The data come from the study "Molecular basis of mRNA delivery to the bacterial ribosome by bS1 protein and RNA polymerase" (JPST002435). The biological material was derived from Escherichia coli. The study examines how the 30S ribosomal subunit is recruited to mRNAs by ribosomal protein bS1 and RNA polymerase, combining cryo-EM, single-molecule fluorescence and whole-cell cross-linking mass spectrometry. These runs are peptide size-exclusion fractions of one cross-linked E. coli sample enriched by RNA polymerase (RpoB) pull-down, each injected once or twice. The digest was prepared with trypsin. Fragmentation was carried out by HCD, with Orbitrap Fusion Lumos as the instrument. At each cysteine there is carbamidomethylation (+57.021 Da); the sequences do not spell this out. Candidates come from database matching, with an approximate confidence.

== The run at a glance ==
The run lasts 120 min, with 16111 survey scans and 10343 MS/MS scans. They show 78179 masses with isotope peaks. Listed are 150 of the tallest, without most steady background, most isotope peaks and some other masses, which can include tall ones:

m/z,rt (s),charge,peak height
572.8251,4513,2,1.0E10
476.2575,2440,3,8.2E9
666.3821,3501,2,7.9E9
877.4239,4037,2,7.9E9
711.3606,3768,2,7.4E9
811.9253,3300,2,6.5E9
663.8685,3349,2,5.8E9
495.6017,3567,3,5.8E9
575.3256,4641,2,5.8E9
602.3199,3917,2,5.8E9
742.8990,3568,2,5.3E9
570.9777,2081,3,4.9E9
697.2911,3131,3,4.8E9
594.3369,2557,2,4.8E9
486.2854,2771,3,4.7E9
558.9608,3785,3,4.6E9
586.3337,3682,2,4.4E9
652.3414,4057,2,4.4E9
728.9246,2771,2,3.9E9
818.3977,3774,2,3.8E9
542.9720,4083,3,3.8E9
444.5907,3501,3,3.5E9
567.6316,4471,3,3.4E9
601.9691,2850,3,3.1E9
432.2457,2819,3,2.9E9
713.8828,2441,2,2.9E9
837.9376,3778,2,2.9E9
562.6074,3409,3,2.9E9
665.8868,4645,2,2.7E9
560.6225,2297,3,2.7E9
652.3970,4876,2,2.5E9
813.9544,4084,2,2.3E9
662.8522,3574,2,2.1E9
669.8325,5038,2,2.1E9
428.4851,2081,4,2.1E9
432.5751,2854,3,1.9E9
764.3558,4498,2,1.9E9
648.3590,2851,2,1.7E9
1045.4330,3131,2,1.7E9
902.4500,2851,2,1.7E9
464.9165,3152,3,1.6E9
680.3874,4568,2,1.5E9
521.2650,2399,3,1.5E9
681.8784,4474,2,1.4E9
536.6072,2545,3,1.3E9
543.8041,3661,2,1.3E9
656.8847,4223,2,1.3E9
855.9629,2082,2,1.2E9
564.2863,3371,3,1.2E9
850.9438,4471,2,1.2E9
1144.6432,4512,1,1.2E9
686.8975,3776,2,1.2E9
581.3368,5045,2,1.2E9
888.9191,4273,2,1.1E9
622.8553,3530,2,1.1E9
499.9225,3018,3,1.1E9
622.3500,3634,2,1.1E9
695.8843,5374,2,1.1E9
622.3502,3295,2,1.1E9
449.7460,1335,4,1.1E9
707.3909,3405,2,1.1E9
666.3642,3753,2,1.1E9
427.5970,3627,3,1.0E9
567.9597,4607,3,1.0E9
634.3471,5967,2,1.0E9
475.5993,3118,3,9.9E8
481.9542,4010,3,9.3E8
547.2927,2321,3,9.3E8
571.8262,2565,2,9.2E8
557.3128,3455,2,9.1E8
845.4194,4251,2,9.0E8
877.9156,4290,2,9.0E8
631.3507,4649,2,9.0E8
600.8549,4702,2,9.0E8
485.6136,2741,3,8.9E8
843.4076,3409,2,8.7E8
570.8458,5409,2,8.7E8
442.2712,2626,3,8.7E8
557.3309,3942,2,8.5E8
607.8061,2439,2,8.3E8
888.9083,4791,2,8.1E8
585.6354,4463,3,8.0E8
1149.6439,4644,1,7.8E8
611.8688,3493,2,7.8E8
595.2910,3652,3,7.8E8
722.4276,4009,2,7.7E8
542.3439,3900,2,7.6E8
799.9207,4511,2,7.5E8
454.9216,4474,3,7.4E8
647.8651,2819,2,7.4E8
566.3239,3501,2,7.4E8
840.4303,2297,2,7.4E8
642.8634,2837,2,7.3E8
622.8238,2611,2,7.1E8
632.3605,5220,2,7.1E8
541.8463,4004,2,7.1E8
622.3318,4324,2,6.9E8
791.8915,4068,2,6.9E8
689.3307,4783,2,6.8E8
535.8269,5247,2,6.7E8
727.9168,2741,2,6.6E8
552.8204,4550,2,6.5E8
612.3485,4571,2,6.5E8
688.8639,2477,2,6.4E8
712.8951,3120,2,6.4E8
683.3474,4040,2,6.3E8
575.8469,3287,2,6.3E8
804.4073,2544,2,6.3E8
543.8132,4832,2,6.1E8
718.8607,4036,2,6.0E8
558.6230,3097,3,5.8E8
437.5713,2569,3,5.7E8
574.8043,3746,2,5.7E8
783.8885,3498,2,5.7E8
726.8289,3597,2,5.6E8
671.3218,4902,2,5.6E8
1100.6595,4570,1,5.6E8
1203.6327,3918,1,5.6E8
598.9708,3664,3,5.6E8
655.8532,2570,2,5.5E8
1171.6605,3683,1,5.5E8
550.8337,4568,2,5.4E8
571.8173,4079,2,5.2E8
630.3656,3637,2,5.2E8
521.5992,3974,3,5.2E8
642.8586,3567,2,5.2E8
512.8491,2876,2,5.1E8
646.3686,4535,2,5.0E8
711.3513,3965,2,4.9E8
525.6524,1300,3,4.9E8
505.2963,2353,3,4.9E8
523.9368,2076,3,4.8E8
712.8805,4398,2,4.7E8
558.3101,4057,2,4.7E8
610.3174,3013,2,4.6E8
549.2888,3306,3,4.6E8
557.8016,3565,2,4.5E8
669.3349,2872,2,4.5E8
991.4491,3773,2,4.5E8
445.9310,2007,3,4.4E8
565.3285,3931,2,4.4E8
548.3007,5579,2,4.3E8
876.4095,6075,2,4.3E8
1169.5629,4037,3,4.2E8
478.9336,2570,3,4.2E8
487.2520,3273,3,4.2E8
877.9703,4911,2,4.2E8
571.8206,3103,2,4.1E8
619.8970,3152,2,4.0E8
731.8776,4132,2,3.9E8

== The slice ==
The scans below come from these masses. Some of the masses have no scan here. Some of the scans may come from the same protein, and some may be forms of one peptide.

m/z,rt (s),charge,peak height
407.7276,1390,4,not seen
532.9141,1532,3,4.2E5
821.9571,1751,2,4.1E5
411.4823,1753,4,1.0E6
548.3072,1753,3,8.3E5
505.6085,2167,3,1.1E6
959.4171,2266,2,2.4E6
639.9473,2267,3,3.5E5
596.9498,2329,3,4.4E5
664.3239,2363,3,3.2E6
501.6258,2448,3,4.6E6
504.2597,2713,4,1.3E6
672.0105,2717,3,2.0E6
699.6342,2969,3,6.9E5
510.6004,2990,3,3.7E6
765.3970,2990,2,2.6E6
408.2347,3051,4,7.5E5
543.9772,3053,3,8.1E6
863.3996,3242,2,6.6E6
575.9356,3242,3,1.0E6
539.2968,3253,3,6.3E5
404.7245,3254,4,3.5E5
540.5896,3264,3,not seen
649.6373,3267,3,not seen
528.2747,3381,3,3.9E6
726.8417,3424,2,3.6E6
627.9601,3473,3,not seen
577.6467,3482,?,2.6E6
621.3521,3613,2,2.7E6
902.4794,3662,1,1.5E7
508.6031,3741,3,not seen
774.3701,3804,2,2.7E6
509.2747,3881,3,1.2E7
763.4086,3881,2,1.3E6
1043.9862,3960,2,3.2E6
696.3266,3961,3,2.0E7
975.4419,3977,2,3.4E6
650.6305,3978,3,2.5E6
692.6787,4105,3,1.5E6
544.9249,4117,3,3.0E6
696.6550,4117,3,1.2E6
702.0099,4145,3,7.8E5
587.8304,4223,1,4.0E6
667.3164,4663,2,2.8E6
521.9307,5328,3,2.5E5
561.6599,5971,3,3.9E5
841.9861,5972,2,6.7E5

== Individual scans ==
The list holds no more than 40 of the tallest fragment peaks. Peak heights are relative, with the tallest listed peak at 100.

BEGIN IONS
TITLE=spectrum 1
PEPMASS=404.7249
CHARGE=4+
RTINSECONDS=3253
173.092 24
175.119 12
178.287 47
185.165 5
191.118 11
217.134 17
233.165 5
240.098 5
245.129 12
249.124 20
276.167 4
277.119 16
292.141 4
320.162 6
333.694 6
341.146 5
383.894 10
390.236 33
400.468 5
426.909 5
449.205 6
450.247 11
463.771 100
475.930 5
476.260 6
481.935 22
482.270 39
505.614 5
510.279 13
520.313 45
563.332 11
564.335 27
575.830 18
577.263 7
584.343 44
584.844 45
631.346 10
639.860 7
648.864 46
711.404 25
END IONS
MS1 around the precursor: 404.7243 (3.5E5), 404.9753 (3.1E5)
Peptide call: TAFEQLFIRPHTR (99%)
From: Putative DNA repair helicase RadD (radD, P33919)
Marked peaks: 463.771 is y7(2+), 648.864 is y10(2+), 584.844 is y9(2+) M+1, 520.313 is y8(2+), 584.343 is y9(2+), 390.236 is y6(2+), 173.092 is b2, 481.935 is y11(3+), 249.124 is int FE-CO, 575.830 is y9-NH3(2+), 277.119 is int FE, 510.279 is y4, 175.119 is y1, 577.263 is b5, 639.860 is y10-H2O(2+), 449.205 is b4, 320.162 is b3, 333.694 is y5(2+), 400.468 is parent-NH3(4+), 505.614 is y12(3+), 276.167 is y2

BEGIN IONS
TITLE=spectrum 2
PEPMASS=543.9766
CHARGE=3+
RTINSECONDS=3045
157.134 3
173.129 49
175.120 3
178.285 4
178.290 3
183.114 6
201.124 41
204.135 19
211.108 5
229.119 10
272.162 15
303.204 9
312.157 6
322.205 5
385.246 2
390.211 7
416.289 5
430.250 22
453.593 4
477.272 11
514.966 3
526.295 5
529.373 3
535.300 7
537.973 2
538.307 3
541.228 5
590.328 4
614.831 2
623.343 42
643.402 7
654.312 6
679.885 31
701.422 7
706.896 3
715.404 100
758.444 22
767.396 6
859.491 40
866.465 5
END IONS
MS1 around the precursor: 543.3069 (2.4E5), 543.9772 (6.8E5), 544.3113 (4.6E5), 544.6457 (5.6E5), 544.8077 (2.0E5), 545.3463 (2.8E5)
Peptide call: SLAICTLLDKPSRR (90%)
From: Hypoxanthine phosphoribosyltransferase (hpt, P0A9M2)
Marked peaks: 715.404 is y12(2+), 173.129 is a2, 623.343 is y10(2+), 201.124 is b2, 679.885 is y11(2+), 272.162 is b3, 477.272 is y12(3+), 229.119 is int LD, 643.402 is y5, 183.114 is b2-H2O, 322.205 is y5(2+), 453.593 is y11(3+), 538.307 is parent-NH3(3+), 706.896 is y12-NH3(2+), 514.966 is y13(3+), 175.120 is y1, 385.246 is b4, 614.831 is y10-NH3(2+), 537.973 is parent-H2O(3+)

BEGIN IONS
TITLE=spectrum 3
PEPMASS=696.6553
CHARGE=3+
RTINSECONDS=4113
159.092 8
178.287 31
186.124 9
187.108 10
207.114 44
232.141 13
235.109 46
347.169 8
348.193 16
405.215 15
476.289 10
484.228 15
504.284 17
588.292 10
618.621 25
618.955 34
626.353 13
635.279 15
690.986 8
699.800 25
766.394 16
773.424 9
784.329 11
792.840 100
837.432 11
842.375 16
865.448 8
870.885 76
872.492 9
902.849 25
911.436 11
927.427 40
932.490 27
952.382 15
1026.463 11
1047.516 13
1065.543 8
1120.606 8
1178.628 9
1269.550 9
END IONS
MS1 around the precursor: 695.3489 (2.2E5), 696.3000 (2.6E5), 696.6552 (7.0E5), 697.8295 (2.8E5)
Peptide call: SFLGVWENEN(+0.98)GEQIHDGR (98%)
From: Anaerobic ribonucleoside-triphosphate reductase (nrdD, P28903)
Marked peaks: 792.840 is y13(2+), 870.885 is y15(2+), 235.109 is b2, 207.114 is a2, 927.427 is y16(2+), 618.955 is y16(3+) M+1, 699.800 is y12(2+), 618.621 is y16(3+), 504.284 is b5, 842.375 is y14(2+), 348.193 is b3, 635.279 is y11(2+), 405.215 is b4, 484.228 is y4, 232.141 is y2, 784.329 is y13-NH3(2+), 911.436 is y8, 1026.463 is y9, 476.289 is a5, 1269.550 is y11, 159.092 is immonium W, 347.169 is y3, 690.986 is parent-NH3(3+)

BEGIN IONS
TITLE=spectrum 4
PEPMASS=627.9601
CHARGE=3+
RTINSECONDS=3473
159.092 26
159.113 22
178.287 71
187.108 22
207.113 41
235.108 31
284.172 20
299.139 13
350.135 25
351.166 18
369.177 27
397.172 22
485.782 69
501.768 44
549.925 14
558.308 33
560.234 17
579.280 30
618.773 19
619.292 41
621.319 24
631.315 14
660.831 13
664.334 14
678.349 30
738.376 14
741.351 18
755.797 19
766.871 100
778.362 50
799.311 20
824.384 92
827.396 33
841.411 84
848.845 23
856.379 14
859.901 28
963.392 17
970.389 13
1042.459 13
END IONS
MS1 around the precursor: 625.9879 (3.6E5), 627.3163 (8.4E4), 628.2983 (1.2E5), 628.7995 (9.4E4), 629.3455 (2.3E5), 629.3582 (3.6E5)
Peptide call: YADPDADFDKLAAEQGR (85%)
From: Energy-dependent translational throttle protein EttA (ettA, P0A9W4)
Marked peaks: 766.871 is y14(2+), 824.384 is y15(2+), 207.113 is a2, 235.108 is b2, 859.901 is y16(2+), 350.135 is b3, 631.315 is y6, 549.925 is y15(3+), 660.831 is y12(2+)

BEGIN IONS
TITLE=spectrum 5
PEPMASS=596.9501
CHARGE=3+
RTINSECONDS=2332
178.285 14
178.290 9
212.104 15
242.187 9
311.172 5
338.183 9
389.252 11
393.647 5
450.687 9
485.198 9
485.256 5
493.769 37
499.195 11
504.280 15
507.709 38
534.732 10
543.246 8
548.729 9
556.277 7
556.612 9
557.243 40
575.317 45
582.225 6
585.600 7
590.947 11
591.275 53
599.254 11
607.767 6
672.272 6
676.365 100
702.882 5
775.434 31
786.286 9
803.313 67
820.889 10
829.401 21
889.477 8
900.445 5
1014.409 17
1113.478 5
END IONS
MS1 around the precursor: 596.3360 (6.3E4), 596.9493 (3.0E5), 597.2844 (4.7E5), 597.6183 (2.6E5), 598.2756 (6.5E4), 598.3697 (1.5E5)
Peptide call: MGGDRDGNPNVTADITR (99%)
From: Phosphoenolpyruvate carboxylase (ppc, Q8X743)
Marked peaks: 676.365 is y6, 803.313 is b8, 591.275 is parent-NH3(3+), 575.317 is y5, 557.243 is b11(2+), 507.709 is b10(2+), 493.769 is y9(2+), 775.434 is y7, 829.401 is y16(2+), 1014.409 is b10, 504.280 is y4, 212.104 is int NP, 599.254 is b12-NH3(2+), 590.947 is parent-H2O(3+), 499.195 is b10-NH3(2+), 389.252 is y3, 820.889 is y16-NH3(2+), 786.286 is b8-NH3, 450.687 is b9(2+), 548.729 is b11-NH3(2+), 889.477 is y8, 607.767 is b12(2+), 311.172 is int PNV, 393.647 is b8-NH3(2+), 1113.478 is b11, 485.256 is y9-NH3(2+)

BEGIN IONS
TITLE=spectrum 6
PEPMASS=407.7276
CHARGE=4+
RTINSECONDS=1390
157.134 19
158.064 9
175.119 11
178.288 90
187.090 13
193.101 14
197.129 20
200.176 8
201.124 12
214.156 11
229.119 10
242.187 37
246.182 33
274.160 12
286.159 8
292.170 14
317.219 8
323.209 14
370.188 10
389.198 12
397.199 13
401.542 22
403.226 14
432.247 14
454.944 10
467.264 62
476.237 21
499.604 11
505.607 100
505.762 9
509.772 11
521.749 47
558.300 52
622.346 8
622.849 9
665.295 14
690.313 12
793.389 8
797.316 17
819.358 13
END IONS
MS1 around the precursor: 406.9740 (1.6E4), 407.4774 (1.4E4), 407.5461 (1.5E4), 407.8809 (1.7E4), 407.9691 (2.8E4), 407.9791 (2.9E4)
Peptide call: LDGVKPPKKETMER (99%)
From: Pyruvate formate-lyase 1-activating enzyme (pflA, P0A9N6)
Marked peaks: 505.607 is y13(3+), 467.264 is y12(3+), 558.300 is y9(2+), 665.295 is y5, 323.209 is int KPP, 403.226 is parent-H2O(4+), 397.199 is y6(2+), 201.124 is a2, 175.119 is y1, 509.772 is y8(2+), 229.119 is b2, 622.849 is y10(2+) M+1, 622.346 is y10(2+), 793.389 is y6

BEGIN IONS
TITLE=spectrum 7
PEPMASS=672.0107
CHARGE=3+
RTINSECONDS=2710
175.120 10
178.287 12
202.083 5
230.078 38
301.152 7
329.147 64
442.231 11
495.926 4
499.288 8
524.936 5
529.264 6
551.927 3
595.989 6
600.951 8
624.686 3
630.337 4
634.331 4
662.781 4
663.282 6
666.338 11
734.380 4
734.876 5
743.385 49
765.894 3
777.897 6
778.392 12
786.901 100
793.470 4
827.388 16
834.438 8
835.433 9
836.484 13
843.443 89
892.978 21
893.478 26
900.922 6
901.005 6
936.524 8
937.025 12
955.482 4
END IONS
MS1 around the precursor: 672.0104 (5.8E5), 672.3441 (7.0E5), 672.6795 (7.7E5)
Peptide call: NDVISPEFDENGRPLRR (90%)
From: tRNA (guanine-N(7)-)-methyltransferase (trmB, P0A8I6)
Marked peaks: 786.901 is y13(2+), 843.443 is y14(2+), 329.147 is b3, 743.385 is y12(2+), 230.078 is b2, 893.478 is y15(2+) M+1, 892.978 is y15(2+), 778.392 is y13-NH3(2+), 666.338 is parent-NH3(3+), 442.231 is b4, 175.120 is y1, 834.438 is y14-H2O(2+), 499.288 is y8(2+), 301.152 is a3, 777.897 is y13-H2O(2+), 529.264 is b5, 202.083 is a2, 734.876 is y12-NH3(2+), 630.337 is y10(2+), 734.380 is y12-H2O(2+)

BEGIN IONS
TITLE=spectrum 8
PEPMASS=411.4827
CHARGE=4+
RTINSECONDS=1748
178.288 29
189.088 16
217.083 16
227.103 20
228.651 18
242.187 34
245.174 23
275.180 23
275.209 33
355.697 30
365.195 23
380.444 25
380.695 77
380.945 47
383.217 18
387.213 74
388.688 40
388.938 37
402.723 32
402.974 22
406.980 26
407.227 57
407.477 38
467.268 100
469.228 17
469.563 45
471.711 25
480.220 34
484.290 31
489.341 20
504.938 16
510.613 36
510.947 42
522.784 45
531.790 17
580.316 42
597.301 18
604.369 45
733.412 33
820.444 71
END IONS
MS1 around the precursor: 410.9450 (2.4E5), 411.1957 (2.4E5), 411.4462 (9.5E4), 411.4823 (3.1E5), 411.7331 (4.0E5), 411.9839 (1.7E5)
Peptide call: LKNQPELSEDTIKK (99%)
From: Phosphoenolpyruvate carboxylase (ppc, Q8X743)
Marked peaks: 467.268 is y8(2+), 387.213 is y10(3+), 820.444 is y7, 407.227 is parent-NH3(4+), 604.369 is y5, 522.784 is y9-H2O(2+), 510.947 is y13(3+) M+1, 580.316 is y10(2+), 407.477 is parent-NH3(4+) M+1, 510.613 is y13(3+), 242.187 is b2, 733.412 is y6, 275.209 is y2, 484.290 is b4, 355.697 is b6(2+), 406.980 is parent-H2O(4+), 245.174 is y4(2+), 489.341 is y4, 227.103 is int PE, 531.790 is y9(2+), 217.083 is int SE, 189.088 is int SE-CO

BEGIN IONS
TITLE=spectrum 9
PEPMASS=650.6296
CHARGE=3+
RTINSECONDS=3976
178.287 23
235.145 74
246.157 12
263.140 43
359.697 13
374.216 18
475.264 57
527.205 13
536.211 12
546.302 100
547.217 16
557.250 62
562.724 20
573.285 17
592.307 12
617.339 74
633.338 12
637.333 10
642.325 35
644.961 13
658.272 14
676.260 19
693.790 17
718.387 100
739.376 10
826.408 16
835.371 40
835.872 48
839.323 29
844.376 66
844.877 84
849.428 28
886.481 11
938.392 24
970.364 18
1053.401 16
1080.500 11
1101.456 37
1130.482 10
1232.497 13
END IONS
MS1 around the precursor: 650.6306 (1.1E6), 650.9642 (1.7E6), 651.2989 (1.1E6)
Peptide call: VYPGNYDEYMTAATQAR (99%)
From: Probable ATP-binding protein YbiT (ybiT, P0A9U5)
Marked peaks: 546.302 is y5, 718.387 is y7, 844.877 is y15(2+) M+1, 235.145 is a2, 617.339 is y6, 844.376 is y15(2+), 475.264 is y4, 835.872 is y15-H2O(2+) M+1, 263.140 is b2, 835.371 is y15-H2O(2+), 1101.456 is b9, 849.428 is y8, 938.392 is b8, 676.260 is int PGNYDE, 374.216 is y3, 547.217 is int PGNYD, 359.697 is y7(2+), 1232.497 is b10, 644.961 is parent-NH3(3+), 246.157 is y2

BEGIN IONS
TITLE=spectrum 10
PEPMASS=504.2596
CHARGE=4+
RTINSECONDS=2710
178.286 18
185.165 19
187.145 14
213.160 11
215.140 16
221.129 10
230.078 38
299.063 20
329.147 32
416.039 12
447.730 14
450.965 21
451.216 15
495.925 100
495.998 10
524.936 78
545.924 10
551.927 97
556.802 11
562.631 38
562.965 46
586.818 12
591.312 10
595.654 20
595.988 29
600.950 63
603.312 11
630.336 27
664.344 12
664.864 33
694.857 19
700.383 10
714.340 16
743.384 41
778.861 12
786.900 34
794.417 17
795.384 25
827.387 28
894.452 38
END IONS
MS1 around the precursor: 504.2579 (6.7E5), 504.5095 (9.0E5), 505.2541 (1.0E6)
Same neutral mass as scan 7, at another charge and at about the same time. Recurring here: scan 7's b2, b3, y10(2+), y12(2+) and y13(2+).
Peptide call: NDVISPEFDENGRPLRR (90%)
From: tRNA (guanine-N(7)-)-methyltransferase (trmB, P0A8I6)
Marked peaks: 495.925 is y12(3+), 524.936 is y13(3+), 562.965 is y14(3+) M+1, 743.384 is y12(2+), 230.078 is b2, 562.631 is y14(3+), 786.900 is y13(2+), 329.147 is b3, 595.988 is y15(3+) M+1, 630.336 is y10(2+), 595.654 is y15(3+), 694.857 is y11(2+), 185.165 is int VI-CO, 556.802 is y9(2+), 213.160 is int VI

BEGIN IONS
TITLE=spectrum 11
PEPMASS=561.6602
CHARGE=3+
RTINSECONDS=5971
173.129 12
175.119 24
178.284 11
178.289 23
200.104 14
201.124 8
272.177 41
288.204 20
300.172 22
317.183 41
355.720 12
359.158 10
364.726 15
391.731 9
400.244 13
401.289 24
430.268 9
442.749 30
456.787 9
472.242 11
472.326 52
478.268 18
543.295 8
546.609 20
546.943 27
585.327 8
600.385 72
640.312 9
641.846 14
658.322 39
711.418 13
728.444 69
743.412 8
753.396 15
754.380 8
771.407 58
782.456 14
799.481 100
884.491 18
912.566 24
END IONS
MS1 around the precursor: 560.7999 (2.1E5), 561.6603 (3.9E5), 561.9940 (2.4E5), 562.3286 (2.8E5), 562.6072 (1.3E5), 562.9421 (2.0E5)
Peptide call: WITAADILAQQALLR (99%)
From: Putative DNA repair helicase RadD (radD, P33919)
Marked peaks: 799.481 is y7, 600.385 is y5, 728.444 is y6, 771.407 is b7, 472.326 is y4, 272.177 is a2, 658.322 is b6, 175.119 is y1, 912.566 is y8, 401.289 is y3, 300.172 is b2, 288.204 is y2, 884.491 is b8, 364.726 is y6(2+), 753.396 is b7-H2O, 782.456 is y7-NH3, 200.104 is int AQ, 400.244 is y7(2+), 711.418 is y6-NH3, 359.158 is int TAAD, 640.312 is b6-H2O, 391.731 is y7-NH3(2+), 456.787 is y8(2+), 743.412 is a7, 543.295 is b5

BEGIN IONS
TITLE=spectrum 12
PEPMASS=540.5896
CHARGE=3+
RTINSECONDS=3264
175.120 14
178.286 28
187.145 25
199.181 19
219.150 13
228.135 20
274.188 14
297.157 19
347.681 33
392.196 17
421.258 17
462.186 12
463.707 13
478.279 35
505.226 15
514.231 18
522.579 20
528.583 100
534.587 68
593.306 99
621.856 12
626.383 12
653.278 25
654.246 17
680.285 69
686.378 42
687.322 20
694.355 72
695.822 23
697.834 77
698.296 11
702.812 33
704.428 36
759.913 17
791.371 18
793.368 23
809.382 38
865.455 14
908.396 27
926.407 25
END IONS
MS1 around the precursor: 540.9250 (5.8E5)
Peptide call: EGIHTCLDTN(+0.98)GFVR (99%)
From: Pyruvate formate-lyase 1-activating enzyme (pflA, P0A9N6)
Marked peaks: 593.306 is y5, 694.355 is y6, 680.285 is b6-H2O, 534.587 is parent-H2O(3+), 809.382 is y7, 478.279 is y4, 347.681 is y6(2+), 908.396 is b8-H2O, 926.407 is b8, 793.368 is b7-H2O, 297.157 is y5(2+), 514.231 is b9(2+), 791.371 is y7-H2O, 421.258 is y3, 505.226 is b9-H2O(2+), 274.188 is y2, 175.120 is y1, 463.707 is b8(2+), 698.296 is b6

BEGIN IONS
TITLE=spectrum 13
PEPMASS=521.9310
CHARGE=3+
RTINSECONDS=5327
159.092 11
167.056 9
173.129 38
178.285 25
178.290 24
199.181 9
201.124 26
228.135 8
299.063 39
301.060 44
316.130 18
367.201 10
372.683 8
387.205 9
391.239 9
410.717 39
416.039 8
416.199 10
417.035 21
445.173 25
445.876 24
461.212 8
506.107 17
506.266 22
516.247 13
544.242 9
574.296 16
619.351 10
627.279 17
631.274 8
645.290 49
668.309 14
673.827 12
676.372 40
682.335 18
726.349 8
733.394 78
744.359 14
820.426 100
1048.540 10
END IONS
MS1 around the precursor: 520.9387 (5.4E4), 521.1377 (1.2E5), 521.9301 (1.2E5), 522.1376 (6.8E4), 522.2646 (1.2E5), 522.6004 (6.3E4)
Peptide call: TVWEEVSGGLDIMK (99%)
From: Energy-dependent translational throttle protein EttA (ettA, P0A9W4)
Marked peaks: 820.426 is y8, 733.394 is y7, 645.290 is b5, 676.372 is y6, 410.717 is y8(2+), 173.129 is a2, 201.124 is b2, 445.173 is int WEE, 506.266 is y4, 316.130 is int WE, 682.335 is y12(2+), 627.279 is b5-H2O, 744.359 is b6, 516.247 is b4, 673.827 is y12-NH3(2+), 159.092 is immonium W, 367.201 is y7(2+), 1048.540 is y10, 619.351 is y5, 544.242 is int VWEE, 387.205 is b3, 391.239 is y3, 228.135 is int GGL, 726.349 is b6-H2O

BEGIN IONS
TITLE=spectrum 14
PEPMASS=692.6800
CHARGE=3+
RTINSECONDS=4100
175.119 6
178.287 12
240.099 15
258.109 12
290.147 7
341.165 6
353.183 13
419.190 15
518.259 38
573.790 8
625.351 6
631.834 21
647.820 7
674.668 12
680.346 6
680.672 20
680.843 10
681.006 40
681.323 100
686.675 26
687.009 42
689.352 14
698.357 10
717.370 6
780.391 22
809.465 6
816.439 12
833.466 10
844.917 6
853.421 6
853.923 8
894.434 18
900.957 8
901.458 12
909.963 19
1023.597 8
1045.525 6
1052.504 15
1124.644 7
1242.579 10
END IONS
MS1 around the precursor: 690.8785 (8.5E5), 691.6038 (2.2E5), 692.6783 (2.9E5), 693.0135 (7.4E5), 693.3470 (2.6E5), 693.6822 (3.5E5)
Peptide call: EQLLNHVW(+3.99)GTNVYVEDR (90%)
From: Phosphate regulon transcriptional regulatory protein PhoB (phoB, P0AFJ6)
Marked peaks: 681.323 is y5, 687.009 is parent-NH3(3+), 518.259 is y4, 686.675 is parent-H2O(3+), 780.391 is y6, 909.963 is y15(2+), 894.434 is y7, 1052.504 is y9, 240.099 is b2-H2O, 419.190 is y3, 689.352 is b12-H2O(2+), 353.183 is b3-H2O, 816.439 is b7-H2O, 901.458 is y15-NH3(2+), 258.109 is b2, 1242.579 is y10, 698.357 is b12(2+), 853.923 is y14(2+) M+1, 900.957 is y15-H2O(2+), 290.147 is y2, 175.119 is y1, 853.421 is y14(2+), 341.165 is y5(2+), 717.370 is b6-H2O

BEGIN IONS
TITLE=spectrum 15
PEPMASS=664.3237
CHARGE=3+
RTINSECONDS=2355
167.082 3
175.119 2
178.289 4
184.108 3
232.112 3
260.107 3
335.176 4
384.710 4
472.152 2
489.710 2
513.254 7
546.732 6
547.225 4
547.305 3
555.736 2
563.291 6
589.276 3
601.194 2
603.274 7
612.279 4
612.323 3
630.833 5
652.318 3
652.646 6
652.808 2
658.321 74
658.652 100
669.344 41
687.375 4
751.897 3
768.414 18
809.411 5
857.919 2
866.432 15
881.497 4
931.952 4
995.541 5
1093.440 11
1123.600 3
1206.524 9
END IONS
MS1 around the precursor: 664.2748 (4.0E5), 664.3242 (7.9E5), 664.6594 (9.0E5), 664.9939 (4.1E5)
Peptide call: QMNDEIHQNLVGVSNHR (99%)
From: Pyruvate formate-lyase 1-activating enzyme (pflA, P0A9N6)
Marked peaks: 658.652 is parent-NH3(3+), 658.321 is parent-H2O(3+), 669.344 is y6, 768.414 is y7, 866.432 is y15(2+), 1093.440 is b9-NH3, 1206.524 is b10-NH3, 513.254 is y4, 603.274 is b10-H2O(2+), 546.732 is b9-H2O(2+), 995.541 is y9, 809.411 is y14(2+), 630.833 is y11(2+), 547.225 is b9-NH3(2+), 335.176 is y6(2+), 687.375 is y12(2+), 881.497 is y8, 612.279 is b10(2+), 384.710 is y7(2+), 931.952 is y16(2+), 751.897 is y13(2+), 612.323 is y5, 232.112 is a2, 1123.600 is y10, 652.318 is y6-NH3, 260.107 is b2, 489.710 is b8-H2O(2+), 652.808 is b11-H2O(2+), 472.152 is b4-NH3, 857.919 is y15-NH3(2+), 601.194 is b5-NH3, 175.119 is y1, 555.736 is b9(2+)

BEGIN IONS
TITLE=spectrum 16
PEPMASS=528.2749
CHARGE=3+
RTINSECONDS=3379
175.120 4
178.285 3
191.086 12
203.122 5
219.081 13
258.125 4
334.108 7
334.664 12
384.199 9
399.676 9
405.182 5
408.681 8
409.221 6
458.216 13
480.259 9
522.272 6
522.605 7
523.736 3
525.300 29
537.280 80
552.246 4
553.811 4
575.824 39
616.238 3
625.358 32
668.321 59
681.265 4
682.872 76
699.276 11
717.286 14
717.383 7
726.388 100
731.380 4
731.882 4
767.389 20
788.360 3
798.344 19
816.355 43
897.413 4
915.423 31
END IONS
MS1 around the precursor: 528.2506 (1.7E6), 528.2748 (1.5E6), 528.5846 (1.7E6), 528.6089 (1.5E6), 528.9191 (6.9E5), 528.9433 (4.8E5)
Peptide call: MSDVTPIYFRPTR (99%)
From: Inducible lysine decarboxylase (cadA, P0A9H4)
Marked peaks: 726.388 is y12(2+), 682.872 is y11(2+), 575.824 is y9(2+), 625.358 is y10(2+), 525.300 is y8(2+), 219.081 is b2, 191.086 is a2, 334.108 is b3, 717.383 is y12-H2O(2+), 522.605 is parent-H2O(3+) M+1, 522.272 is parent-H2O(3+), 175.120 is y1

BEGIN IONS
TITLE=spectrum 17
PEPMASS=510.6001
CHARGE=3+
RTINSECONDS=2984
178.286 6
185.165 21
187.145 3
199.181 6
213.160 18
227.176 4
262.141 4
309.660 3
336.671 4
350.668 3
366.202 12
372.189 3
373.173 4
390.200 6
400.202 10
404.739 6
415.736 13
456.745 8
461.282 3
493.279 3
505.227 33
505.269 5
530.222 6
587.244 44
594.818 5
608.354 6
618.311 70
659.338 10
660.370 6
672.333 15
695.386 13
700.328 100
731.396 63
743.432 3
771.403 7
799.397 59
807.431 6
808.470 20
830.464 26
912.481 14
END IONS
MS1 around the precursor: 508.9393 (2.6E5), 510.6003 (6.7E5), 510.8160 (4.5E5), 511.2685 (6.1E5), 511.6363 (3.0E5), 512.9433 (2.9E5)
Peptide call: REEDGIVLIDQDK (99%)
From: Respiratory nitrate reductase 1 beta chain (narH, P11349) (or a close relative)
Marked peaks: 700.328 is b6, 618.311 is y5, 731.396 is y6, 799.397 is b7, 587.244 is b5, 505.227 is y4, 830.464 is y7, 185.165 is int IV-CO, 213.160 is int IV, 672.333 is a6, 912.481 is b8, 415.736 is y7(2+), 366.202 is y6(2+), 400.202 is b7(2+), 456.745 is b8(2+), 771.403 is a7, 199.181 is int LI-CO, 390.200 is y3, 530.222 is b4, 262.141 is y2, 373.173 is y3-NH3, 227.176 is int LI, 350.668 is b6(2+), 309.660 is y5(2+), 372.189 is y3-H2O

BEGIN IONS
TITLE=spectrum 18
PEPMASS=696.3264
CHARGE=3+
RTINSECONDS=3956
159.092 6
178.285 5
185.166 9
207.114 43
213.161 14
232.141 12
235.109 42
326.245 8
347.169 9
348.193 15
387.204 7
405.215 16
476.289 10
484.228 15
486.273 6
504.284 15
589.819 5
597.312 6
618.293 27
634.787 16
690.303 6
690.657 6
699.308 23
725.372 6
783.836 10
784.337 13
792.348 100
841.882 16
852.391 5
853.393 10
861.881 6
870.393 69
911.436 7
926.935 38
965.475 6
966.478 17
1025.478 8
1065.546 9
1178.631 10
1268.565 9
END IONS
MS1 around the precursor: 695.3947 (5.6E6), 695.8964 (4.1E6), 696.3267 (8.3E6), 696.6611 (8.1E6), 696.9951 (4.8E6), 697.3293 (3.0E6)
Relative to scan 3, the neutral mass is about 0.99 Da lighter. The peaks in common include scan 3's b2, b3, b4, b5, y2, y3, y4 and y8. Moved by the same mass, divided by the ion's charge: that scan's y9 to 1025.478, y11 to 1268.565, y11(2+) to 634.787, y12(2+) to 699.308, y13(2+) to 792.348.
Peptide call: SFLGVWENENGEQIHDGR (99%)
From: Anaerobic ribonucleoside-triphosphate reductase (nrdD, P28903)
Marked peaks: 792.348 is y13(2+), 870.393 is y15(2+), 207.114 is a2, 235.109 is b2, 926.935 is y16(2+), 618.293 is y16(3+), 699.308 is y12(2+), 841.882 is y14(2+), 405.215 is b4, 634.787 is y11(2+), 504.284 is b5, 348.193 is b3, 484.228 is y4, 784.337 is y13-NH3(2+) M+1, 232.141 is y2, 783.836 is y13-NH3(2+), 476.289 is a5, 347.169 is y3, 1268.565 is y11, 1025.478 is y9, 911.436 is y8, 387.204 is b4-H2O, 597.312 is y5, 725.372 is y6, 159.092 is immonium W, 690.657 is parent-NH3(3+), 486.273 is b5-H2O, 690.303 is y12-H2O(2+)

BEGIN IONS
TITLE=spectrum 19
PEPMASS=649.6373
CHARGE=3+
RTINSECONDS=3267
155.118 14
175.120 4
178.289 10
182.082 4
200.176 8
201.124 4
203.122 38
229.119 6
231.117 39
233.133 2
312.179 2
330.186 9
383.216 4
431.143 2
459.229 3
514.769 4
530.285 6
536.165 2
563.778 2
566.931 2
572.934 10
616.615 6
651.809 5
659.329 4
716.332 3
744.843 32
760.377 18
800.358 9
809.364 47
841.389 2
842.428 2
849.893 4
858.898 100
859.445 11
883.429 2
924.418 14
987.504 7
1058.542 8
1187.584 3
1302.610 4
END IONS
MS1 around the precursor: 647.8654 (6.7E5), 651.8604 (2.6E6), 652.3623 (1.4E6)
Peptide call: VMVEGEDEAQVTEFAHR (99%)
From: Phosphoglucosamine mutase (glmM, Q8X9L2)
Marked peaks: 858.898 is y15(2+), 809.364 is y14(2+), 231.117 is b2, 203.122 is a2, 744.843 is y13(2+), 760.377 is y6, 924.418 is y16(2+), 859.445 is y7, 572.934 is y15(3+), 330.186 is b3, 800.358 is y14-H2O(2+), 1058.542 is y9, 987.504 is y8, 616.615 is y16(3+), 530.285 is y4, 229.119 is int VE, 651.809 is y11(2+), 175.120 is y1, 201.124 is int VT, 383.216 is y3, 849.893 is y15-H2O(2+), 1302.610 is y11, 659.329 is y5, 459.229 is b4, 716.332 is y12(2+), 1187.584 is y10, 312.179 is y2, 431.143 is int EGED

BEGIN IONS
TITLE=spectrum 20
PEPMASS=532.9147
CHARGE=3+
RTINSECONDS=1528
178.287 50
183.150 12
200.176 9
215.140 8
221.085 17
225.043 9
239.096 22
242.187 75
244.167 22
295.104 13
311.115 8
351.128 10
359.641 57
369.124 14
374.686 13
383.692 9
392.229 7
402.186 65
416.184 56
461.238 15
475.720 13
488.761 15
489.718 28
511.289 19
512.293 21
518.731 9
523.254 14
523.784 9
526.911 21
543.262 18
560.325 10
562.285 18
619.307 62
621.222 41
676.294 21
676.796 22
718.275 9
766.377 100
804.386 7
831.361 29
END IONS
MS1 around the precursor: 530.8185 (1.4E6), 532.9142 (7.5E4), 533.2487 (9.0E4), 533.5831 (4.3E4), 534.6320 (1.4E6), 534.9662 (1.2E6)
Peptide call: CGHHEPIFGTGGAEK (90%)
From: Iron-sulfur cluster carrier protein (mrp, P0AF08)
Marked peaks: 766.377 is y8, 619.307 is y7, 359.641 is b6(2+), 416.184 is b7(2+), 621.222 is b5, 831.361 is b7, 489.718 is b8(2+), 526.911 is parent-H2O(3+), 562.285 is y6, 488.761 is y10(2+), 461.238 is y5, 374.686 is y8-H2O(2+), 383.692 is y8(2+), 718.275 is b6, 311.115 is b5(2+)

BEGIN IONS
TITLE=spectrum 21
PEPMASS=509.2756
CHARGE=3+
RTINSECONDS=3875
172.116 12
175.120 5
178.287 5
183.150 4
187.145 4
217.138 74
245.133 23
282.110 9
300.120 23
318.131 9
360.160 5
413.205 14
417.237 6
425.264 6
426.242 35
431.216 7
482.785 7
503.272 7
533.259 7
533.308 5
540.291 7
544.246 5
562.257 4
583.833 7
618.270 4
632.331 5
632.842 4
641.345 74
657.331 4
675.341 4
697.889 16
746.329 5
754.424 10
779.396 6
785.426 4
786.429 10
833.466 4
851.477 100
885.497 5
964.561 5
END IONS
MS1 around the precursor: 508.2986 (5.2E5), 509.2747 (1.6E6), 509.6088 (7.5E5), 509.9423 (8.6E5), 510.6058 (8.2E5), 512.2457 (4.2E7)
Peptide call: MIDTTLPLTDIHR (99%)
From: Adenosine deaminase (add, Q8X661)
Marked peaks: 851.477 is y7, 641.345 is y5, 217.138 is a2, 426.242 is y7(2+), 245.133 is b2, 300.120 is int DTT-H2O, 697.889 is y12(2+), 754.424 is y6, 318.131 is int DTT, 583.833 is y10(2+), 540.291 is y4, 482.785 is y8(2+), 431.216 is int IDTT, 503.272 is parent-H2O(3+), 417.237 is y7-H2O(2+), 425.264 is y3, 360.160 is b3, 964.561 is y8, 175.120 is y1, 544.246 is b5-H2O, 533.308 is y9(2+), 833.466 is y7-H2O, 675.341 is b6, 657.331 is b6-H2O, 562.257 is b5

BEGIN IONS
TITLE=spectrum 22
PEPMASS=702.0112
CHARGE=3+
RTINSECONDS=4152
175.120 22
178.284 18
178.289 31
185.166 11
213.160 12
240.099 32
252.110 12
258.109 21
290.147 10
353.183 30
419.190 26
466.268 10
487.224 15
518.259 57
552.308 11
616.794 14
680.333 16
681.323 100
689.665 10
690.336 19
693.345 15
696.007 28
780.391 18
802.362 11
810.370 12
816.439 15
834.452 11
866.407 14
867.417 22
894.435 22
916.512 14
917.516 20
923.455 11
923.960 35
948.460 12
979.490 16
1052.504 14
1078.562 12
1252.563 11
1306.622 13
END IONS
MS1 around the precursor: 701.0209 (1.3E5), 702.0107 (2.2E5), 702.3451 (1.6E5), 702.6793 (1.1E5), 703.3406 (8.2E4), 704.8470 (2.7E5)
Against scan 14, this peptide measures about 27.99 Da heavier. The peaks in common include scan 14's b2, y1, y2, y3, y4, y5, y6 and y7. Shifted by that mass, divided by the ion's charge: scan 14's y14(2+) to 867.417, y15(2+) to 923.960.
Peptide call: EQLLNHVW(+31.99)GTNVYVEDR (90%)
From: Phosphate regulon transcriptional regulatory protein PhoB (phoB, P0AFJ6)
Marked peaks: 681.323 is y5, 518.259 is y4, 923.960 is y15(2+), 240.099 is b2-H2O, 353.183 is b3-H2O, 696.007 is parent-H2O(3+), 419.190 is y3, 867.417 is y14(2+), 175.120 is y1, 894.435 is y7, 258.109 is b2, 780.391 is y6, 816.439 is b7-H2O, 1306.622 is b11-H2O, 252.110 is int NH, 802.362 is y13-NH3(2+), 1252.563 is y10-H2O, 834.452 is b7, 466.268 is b4-H2O, 290.147 is y2

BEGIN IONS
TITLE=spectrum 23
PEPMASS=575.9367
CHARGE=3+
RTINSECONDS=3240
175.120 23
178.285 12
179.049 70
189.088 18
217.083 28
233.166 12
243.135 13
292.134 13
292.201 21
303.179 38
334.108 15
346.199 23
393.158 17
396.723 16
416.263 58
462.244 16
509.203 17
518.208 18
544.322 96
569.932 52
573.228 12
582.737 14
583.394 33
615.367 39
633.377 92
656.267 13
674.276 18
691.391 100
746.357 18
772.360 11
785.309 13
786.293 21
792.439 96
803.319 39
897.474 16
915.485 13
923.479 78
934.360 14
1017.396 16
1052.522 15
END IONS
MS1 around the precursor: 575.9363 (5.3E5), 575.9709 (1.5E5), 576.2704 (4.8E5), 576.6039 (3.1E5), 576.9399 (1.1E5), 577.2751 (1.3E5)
Peptide call: SEQNNTEMTFQIQR (99%)
From: Protein-export protein SecB (secB, P0AG88)
Marked peaks: 691.391 is y5, 544.322 is y4, 792.439 is y6, 923.479 is y7, 416.263 is y3, 569.932 is parent-H2O(3+), 803.319 is b7, 303.179 is y2, 217.083 is b2, 346.199 is y5(2+), 175.120 is y1, 786.293 is b7-NH3, 746.357 is y12-H2O(2+), 674.276 is b6, 189.088 is a2, 1017.396 is b9-H2O, 462.244 is y7(2+), 396.723 is y6(2+), 1052.522 is y8, 934.360 is b8, 785.309 is b7-H2O, 656.267 is b6-H2O, 573.228 is b5

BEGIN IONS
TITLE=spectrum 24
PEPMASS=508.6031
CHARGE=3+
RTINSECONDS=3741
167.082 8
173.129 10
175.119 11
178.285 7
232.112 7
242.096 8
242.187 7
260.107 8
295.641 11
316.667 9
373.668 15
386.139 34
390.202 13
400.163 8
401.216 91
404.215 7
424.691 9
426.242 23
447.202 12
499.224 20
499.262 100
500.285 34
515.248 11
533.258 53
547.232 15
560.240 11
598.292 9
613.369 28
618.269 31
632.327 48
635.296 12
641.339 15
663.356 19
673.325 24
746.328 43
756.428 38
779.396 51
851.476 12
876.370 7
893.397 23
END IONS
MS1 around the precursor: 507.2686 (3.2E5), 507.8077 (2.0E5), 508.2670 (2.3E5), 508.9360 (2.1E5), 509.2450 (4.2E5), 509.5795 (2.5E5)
Peptide call: M(+15.99)IDT(-18.01)TLPLTDIHR (15%); M(+15.99)IDTT(-18.01)LPLTDIHR (15%); M(+15.99)ID(-18.01)TTLPLTDIHR (10%)
From: Adenosine deaminase (add, Q8X661), if the peptide is right
Marked peaks, taking the likeliest candidate: 673.325 is b6, 426.242 is y7(2+), 641.339 is y5, 851.476 is y7, 560.240 is b5, 175.119 is y1

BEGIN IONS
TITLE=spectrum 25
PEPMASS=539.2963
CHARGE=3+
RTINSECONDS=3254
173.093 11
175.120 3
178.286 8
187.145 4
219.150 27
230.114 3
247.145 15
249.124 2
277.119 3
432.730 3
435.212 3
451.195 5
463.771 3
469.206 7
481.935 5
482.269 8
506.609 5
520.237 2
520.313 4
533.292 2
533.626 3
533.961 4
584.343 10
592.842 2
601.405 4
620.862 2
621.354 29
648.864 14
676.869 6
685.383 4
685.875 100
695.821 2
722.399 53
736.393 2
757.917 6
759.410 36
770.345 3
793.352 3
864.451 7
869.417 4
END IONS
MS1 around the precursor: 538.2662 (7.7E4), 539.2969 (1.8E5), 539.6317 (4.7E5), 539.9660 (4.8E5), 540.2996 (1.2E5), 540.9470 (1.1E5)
The same neutral mass as scan 1, in a different charge state and at about the same time. Recurring here: scan 1's b2, y1, y7(2+), y8(2+), y9(2+), y10(2+) and y11(3+).
Peptide call: TAFEQLFIRPHTR (99%)
From: Putative DNA repair helicase RadD (radD, P33919)
Marked peaks: 722.399 is y11(2+), 648.864 is y10(2+), 173.093 is b2, 584.343 is y9(2+), 482.269 is y11(3+) M+1, 757.917 is y12(2+), 481.935 is y11(3+), 533.961 is parent-NH3(3+) M+1, 520.313 is y8(2+), 463.771 is y7(2+), 533.626 is parent-NH3(3+), 175.120 is y1, 533.292 is parent-H2O(3+)

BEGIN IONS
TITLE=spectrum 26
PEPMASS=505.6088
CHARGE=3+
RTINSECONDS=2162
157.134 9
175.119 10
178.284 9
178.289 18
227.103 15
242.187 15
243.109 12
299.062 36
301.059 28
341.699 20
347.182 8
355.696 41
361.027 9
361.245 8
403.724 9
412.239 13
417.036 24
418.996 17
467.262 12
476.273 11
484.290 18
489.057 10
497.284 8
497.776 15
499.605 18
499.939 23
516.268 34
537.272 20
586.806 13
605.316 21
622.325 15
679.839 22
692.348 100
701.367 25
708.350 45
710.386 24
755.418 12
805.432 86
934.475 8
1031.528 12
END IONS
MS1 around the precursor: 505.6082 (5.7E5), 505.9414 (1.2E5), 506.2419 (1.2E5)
Against scan 8, the neutral mass is about 128.10 Da lighter. The peaks in common include scan 8's b2, b4 and b6(2+). Moved by the same mass, divided by the ion's charge: that scan's y4 to 361.245 (y3 here), y5 to 476.273 (y4 here), y6 to 605.316 (y5 here), y7 to 692.348 (y6 here), y10(2+) to 516.268 (y9(2+) here).
Peptide call: LKNQPELSEDTIK (99%)
From: Phosphoenolpyruvate carboxylase (ppc, Q8X743)
Marked peaks: 692.348 is y6, 805.432 is y7, 355.696 is b6(2+), 516.268 is y9(2+), 701.367 is y12(2+), 710.386 is b6, 499.939 is parent-H2O(3+) M+1, 605.316 is y5, 499.605 is parent-H2O(3+), 484.290 is b4, 227.103 is int PE, 242.187 is b2, 412.239 is b7(2+), 1031.528 is y9, 467.262 is b4-NH3, 243.109 is int NQ, 476.273 is y4, 403.724 is b7-NH3(2+), 934.475 is y8, 347.182 is b6-NH3(2+), 361.245 is y3

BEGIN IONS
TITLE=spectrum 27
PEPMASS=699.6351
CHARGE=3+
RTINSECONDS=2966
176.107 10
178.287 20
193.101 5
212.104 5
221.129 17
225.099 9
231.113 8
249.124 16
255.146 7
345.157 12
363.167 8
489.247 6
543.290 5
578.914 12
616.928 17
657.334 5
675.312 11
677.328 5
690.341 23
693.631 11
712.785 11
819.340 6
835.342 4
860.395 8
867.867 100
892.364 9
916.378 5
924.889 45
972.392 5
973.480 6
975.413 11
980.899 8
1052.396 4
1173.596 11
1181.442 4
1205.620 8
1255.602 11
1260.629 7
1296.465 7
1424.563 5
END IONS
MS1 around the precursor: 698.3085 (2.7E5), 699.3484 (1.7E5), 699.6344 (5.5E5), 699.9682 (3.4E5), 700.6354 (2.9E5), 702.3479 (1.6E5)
Peptide call: FTNPNVKDECGCGESFHV (99%)
From: Iron-binding protein IscA (iscA, P0AAD0)
Marked peaks: 867.867 is y15(2+), 924.889 is y16(2+), 221.129 is a2, 616.928 is y16(3+), 249.124 is b2, 345.157 is b3-H2O, 578.914 is y15(3+), 693.631 is parent-H2O(3+), 975.413 is y17(2+), 675.312 is y6, 712.785 is y12(2+), 892.364 is y8, 363.167 is b3, 231.113 is b2-H2O, 255.146 is y2, 1296.465 is y11, 489.247 is y4, 819.340 is y14(2+), 212.104 is int NP, 1424.563 is y12, 916.378 is y16-NH3(2+), 1181.442 is y10, 1052.396 is y9, 835.342 is y7

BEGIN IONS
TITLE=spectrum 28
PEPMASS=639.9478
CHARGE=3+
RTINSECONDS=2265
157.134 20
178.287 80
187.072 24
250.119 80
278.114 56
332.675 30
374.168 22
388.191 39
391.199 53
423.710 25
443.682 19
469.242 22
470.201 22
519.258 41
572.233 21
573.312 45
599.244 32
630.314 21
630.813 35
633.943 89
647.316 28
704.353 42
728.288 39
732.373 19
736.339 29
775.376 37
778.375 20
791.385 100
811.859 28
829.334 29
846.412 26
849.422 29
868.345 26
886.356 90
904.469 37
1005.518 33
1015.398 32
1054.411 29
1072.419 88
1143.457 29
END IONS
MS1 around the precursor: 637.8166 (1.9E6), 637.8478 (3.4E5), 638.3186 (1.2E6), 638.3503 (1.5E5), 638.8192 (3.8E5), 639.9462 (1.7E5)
Peptide call: NYLQQQAGEGTEEHQDA (99%)
From: Protein-export protein SecB (secB, P0AG88)
Marked peaks: 886.356 is y8, 633.943 is parent-H2O(3+), 1072.419 is y10, 250.119 is a2, 278.114 is b2, 391.199 is b3, 519.258 is b4, 728.288 is y6, 775.376 is b6, 599.244 is y5, 1015.398 is y9, 829.334 is y7, 1054.411 is y10-H2O, 1143.457 is y11, 811.859 is y15-H2O(2+), 647.316 is b5, 868.345 is y8-H2O, 846.412 is b7, 187.072 is y2-H2O, 470.201 is y4, 374.168 is b3-NH3, 572.233 is y11(2+), 443.682 is y8(2+)

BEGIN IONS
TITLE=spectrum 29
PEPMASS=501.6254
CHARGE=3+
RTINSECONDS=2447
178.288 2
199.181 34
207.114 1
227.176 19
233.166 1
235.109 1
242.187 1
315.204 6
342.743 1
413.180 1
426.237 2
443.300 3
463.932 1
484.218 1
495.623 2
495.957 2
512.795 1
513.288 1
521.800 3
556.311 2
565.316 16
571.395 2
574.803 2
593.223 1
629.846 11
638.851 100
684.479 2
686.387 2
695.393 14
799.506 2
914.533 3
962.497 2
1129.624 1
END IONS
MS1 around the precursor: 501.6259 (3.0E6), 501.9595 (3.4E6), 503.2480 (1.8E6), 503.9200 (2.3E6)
Peptide call: LLFSQDDIKKPAK (99%)
From: Probable ATP-binding protein YbiT (ybiT, P0A9U5)
Marked peaks: 638.851 is y11(2+), 199.181 is a2, 227.176 is b2, 565.316 is y10(2+), 695.393 is y12(2+), 629.846 is y11-H2O(2+), 315.204 is y3, 521.800 is y9(2+), 914.533 is y8, 443.300 is y4, 556.311 is y10-H2O(2+), 426.237 is y11(3+), 495.957 is parent-H2O(3+) M+1, 799.506 is y7, 571.395 is y5, 684.479 is y6, 495.623 is parent-H2O(3+), 686.387 is y12-H2O(2+), 513.288 is y9-NH3(2+), 342.743 is y6(2+), 512.795 is y9-H2O(2+), 207.114 is int FS-CO, 242.187 is int IK, 463.932 is y12(3+), 1129.624 is y10, 235.109 is int FS

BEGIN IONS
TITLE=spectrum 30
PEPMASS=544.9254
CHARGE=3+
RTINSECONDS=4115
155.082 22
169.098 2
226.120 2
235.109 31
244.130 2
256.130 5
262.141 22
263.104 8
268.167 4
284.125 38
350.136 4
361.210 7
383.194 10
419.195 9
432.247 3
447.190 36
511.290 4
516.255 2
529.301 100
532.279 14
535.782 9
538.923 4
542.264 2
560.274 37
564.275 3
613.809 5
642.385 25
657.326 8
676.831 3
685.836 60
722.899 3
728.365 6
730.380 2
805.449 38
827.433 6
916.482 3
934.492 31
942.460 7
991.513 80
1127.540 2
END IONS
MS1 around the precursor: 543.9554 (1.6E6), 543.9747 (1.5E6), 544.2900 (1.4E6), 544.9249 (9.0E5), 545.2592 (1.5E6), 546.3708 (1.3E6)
Peptide call: DFGSVDNFKAEFEK (90%)
From: Superoxide dismutase [Mn] (sodA, P00448)
Marked peaks: 685.836 is y12(2+), 235.109 is a2, 657.326 is y11(2+), 263.104 is b2, 613.809 is y10(2+), 538.923 is parent-H2O(3+), 564.275 is y9(2+), 676.831 is y12-H2O(2+), 1127.540 is y9

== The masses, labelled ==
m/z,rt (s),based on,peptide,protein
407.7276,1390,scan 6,LDGVKPPKKETMER,pflA
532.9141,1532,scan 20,CGHHEPIFGTGGAEK,mrp
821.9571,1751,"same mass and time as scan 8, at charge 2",LKNQPELSEDTIKK,ppc
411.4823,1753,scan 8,LKNQPELSEDTIKK,ppc
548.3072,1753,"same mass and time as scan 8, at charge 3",LKNQPELSEDTIKK,ppc
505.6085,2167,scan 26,LKNQPELSEDTIK,ppc
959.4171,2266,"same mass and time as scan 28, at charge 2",NYLQQQAGEGTEEHQDA,secB
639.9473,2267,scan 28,NYLQQQAGEGTEEHQDA,secB
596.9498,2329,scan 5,MGGDRDGNPNVTADITR,ppc
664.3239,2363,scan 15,QMNDEIHQNLVGVSNHR,pflA
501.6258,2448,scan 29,LLFSQDDIKKPAK,ybiT
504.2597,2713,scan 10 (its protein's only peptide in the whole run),NDVISPEFDENGRPLRR,trmB (rests on one peptide)
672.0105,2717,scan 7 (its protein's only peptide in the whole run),NDVISPEFDENGRPLRR,trmB (rests on one peptide)
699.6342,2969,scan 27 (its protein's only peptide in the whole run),FTNPNVKDECGCGESFHV,iscA (rests on one peptide)
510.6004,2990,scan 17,REEDGIVLIDQDK,narH (or a close relative)
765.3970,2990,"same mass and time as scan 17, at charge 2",REEDGIVLIDQDK,narH (or a close relative)
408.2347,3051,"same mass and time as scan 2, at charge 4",SLAICTLLDKPSRR,hpt
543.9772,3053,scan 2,SLAICTLLDKPSRR,hpt
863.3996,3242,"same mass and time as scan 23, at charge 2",SEQNNTEMTFQIQR,secB
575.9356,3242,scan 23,SEQNNTEMTFQIQR,secB
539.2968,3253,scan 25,TAFEQLFIRPHTR,radD
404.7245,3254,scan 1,TAFEQLFIRPHTR,radD
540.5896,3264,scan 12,EGIHTCLDTN(+0.98)GFVR,pflA
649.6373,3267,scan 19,VMVEGEDEAQVTEFAHR,glmM
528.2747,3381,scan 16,MSDVTPIYFRPTR,cadA
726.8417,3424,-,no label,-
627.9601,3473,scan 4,YADPDADFDKLAAEQGR,ettA
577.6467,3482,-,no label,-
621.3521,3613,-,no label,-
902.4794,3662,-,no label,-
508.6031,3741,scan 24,M(+15.99)IDT(-18.01)TLPLTDIHR (only a guess),"add, if the peptide is right"
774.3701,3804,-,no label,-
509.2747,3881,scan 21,MIDTTLPLTDIHR,add
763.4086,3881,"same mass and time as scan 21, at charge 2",MIDTTLPLTDIHR,add
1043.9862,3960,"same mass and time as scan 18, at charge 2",SFLGVWENENGEQIHDGR,nrdD
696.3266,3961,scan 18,SFLGVWENENGEQIHDGR,nrdD
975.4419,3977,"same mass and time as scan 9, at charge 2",VYPGNYDEYMTAATQAR,ybiT
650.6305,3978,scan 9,VYPGNYDEYMTAATQAR,ybiT
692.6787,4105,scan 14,EQLLNHVW(+3.99)GTNVYVEDR,phoB
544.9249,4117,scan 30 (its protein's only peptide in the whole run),DFGSVDNFKAEFEK,sodA (rests on one peptide)
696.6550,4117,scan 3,SFLGVWENEN(+0.98)GEQIHDGR,nrdD
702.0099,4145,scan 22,EQLLNHVW(+31.99)GTNVYVEDR,phoB
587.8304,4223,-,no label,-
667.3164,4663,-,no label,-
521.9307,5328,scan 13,TVWEEVSGGLDIMK,ettA
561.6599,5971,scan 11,WITAADILAQQALLR,radD
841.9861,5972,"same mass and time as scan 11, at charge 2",WITAADILAQQALLR,radD

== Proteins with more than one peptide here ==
- Scans 1, 11 and 25: 2 peptides of Putative DNA repair helicase RadD (radD, P33919). These scans cover residues 517-529 and 537-551 of its 586 residues.
- Scans 4 and 13: 2 peptides of Energy-dependent translational throttle protein EttA (ettA, P0A9W4). These scans cover residues 111-127 and 403-416 of its 555 residues.
- Scans 5, 8 and 26: 3 peptides of Phosphoenolpyruvate carboxylase (ppc, Q8X743). These scans cover residues 111-124 and 249-265 of its 883 residues.
- Scans 6, 12 and 15: 3 peptides of Pyruvate formate-lyase 1-activating enzyme (pflA, P0A9N6). These scans cover residues 98-111, 133-149 and 219-232 of its 246 residues.
- Scans 9 and 29: 2 peptides of Probable ATP-binding protein YbiT (ybiT, P0A9U5). These scans cover residues 232-248 and 425-437 of its 530 residues.
- Scans 23 and 28: 2 peptides of Protein-export protein SecB (secB, P0AG88). These scans cover residues 2-15 and 139-155 of its 155 residues.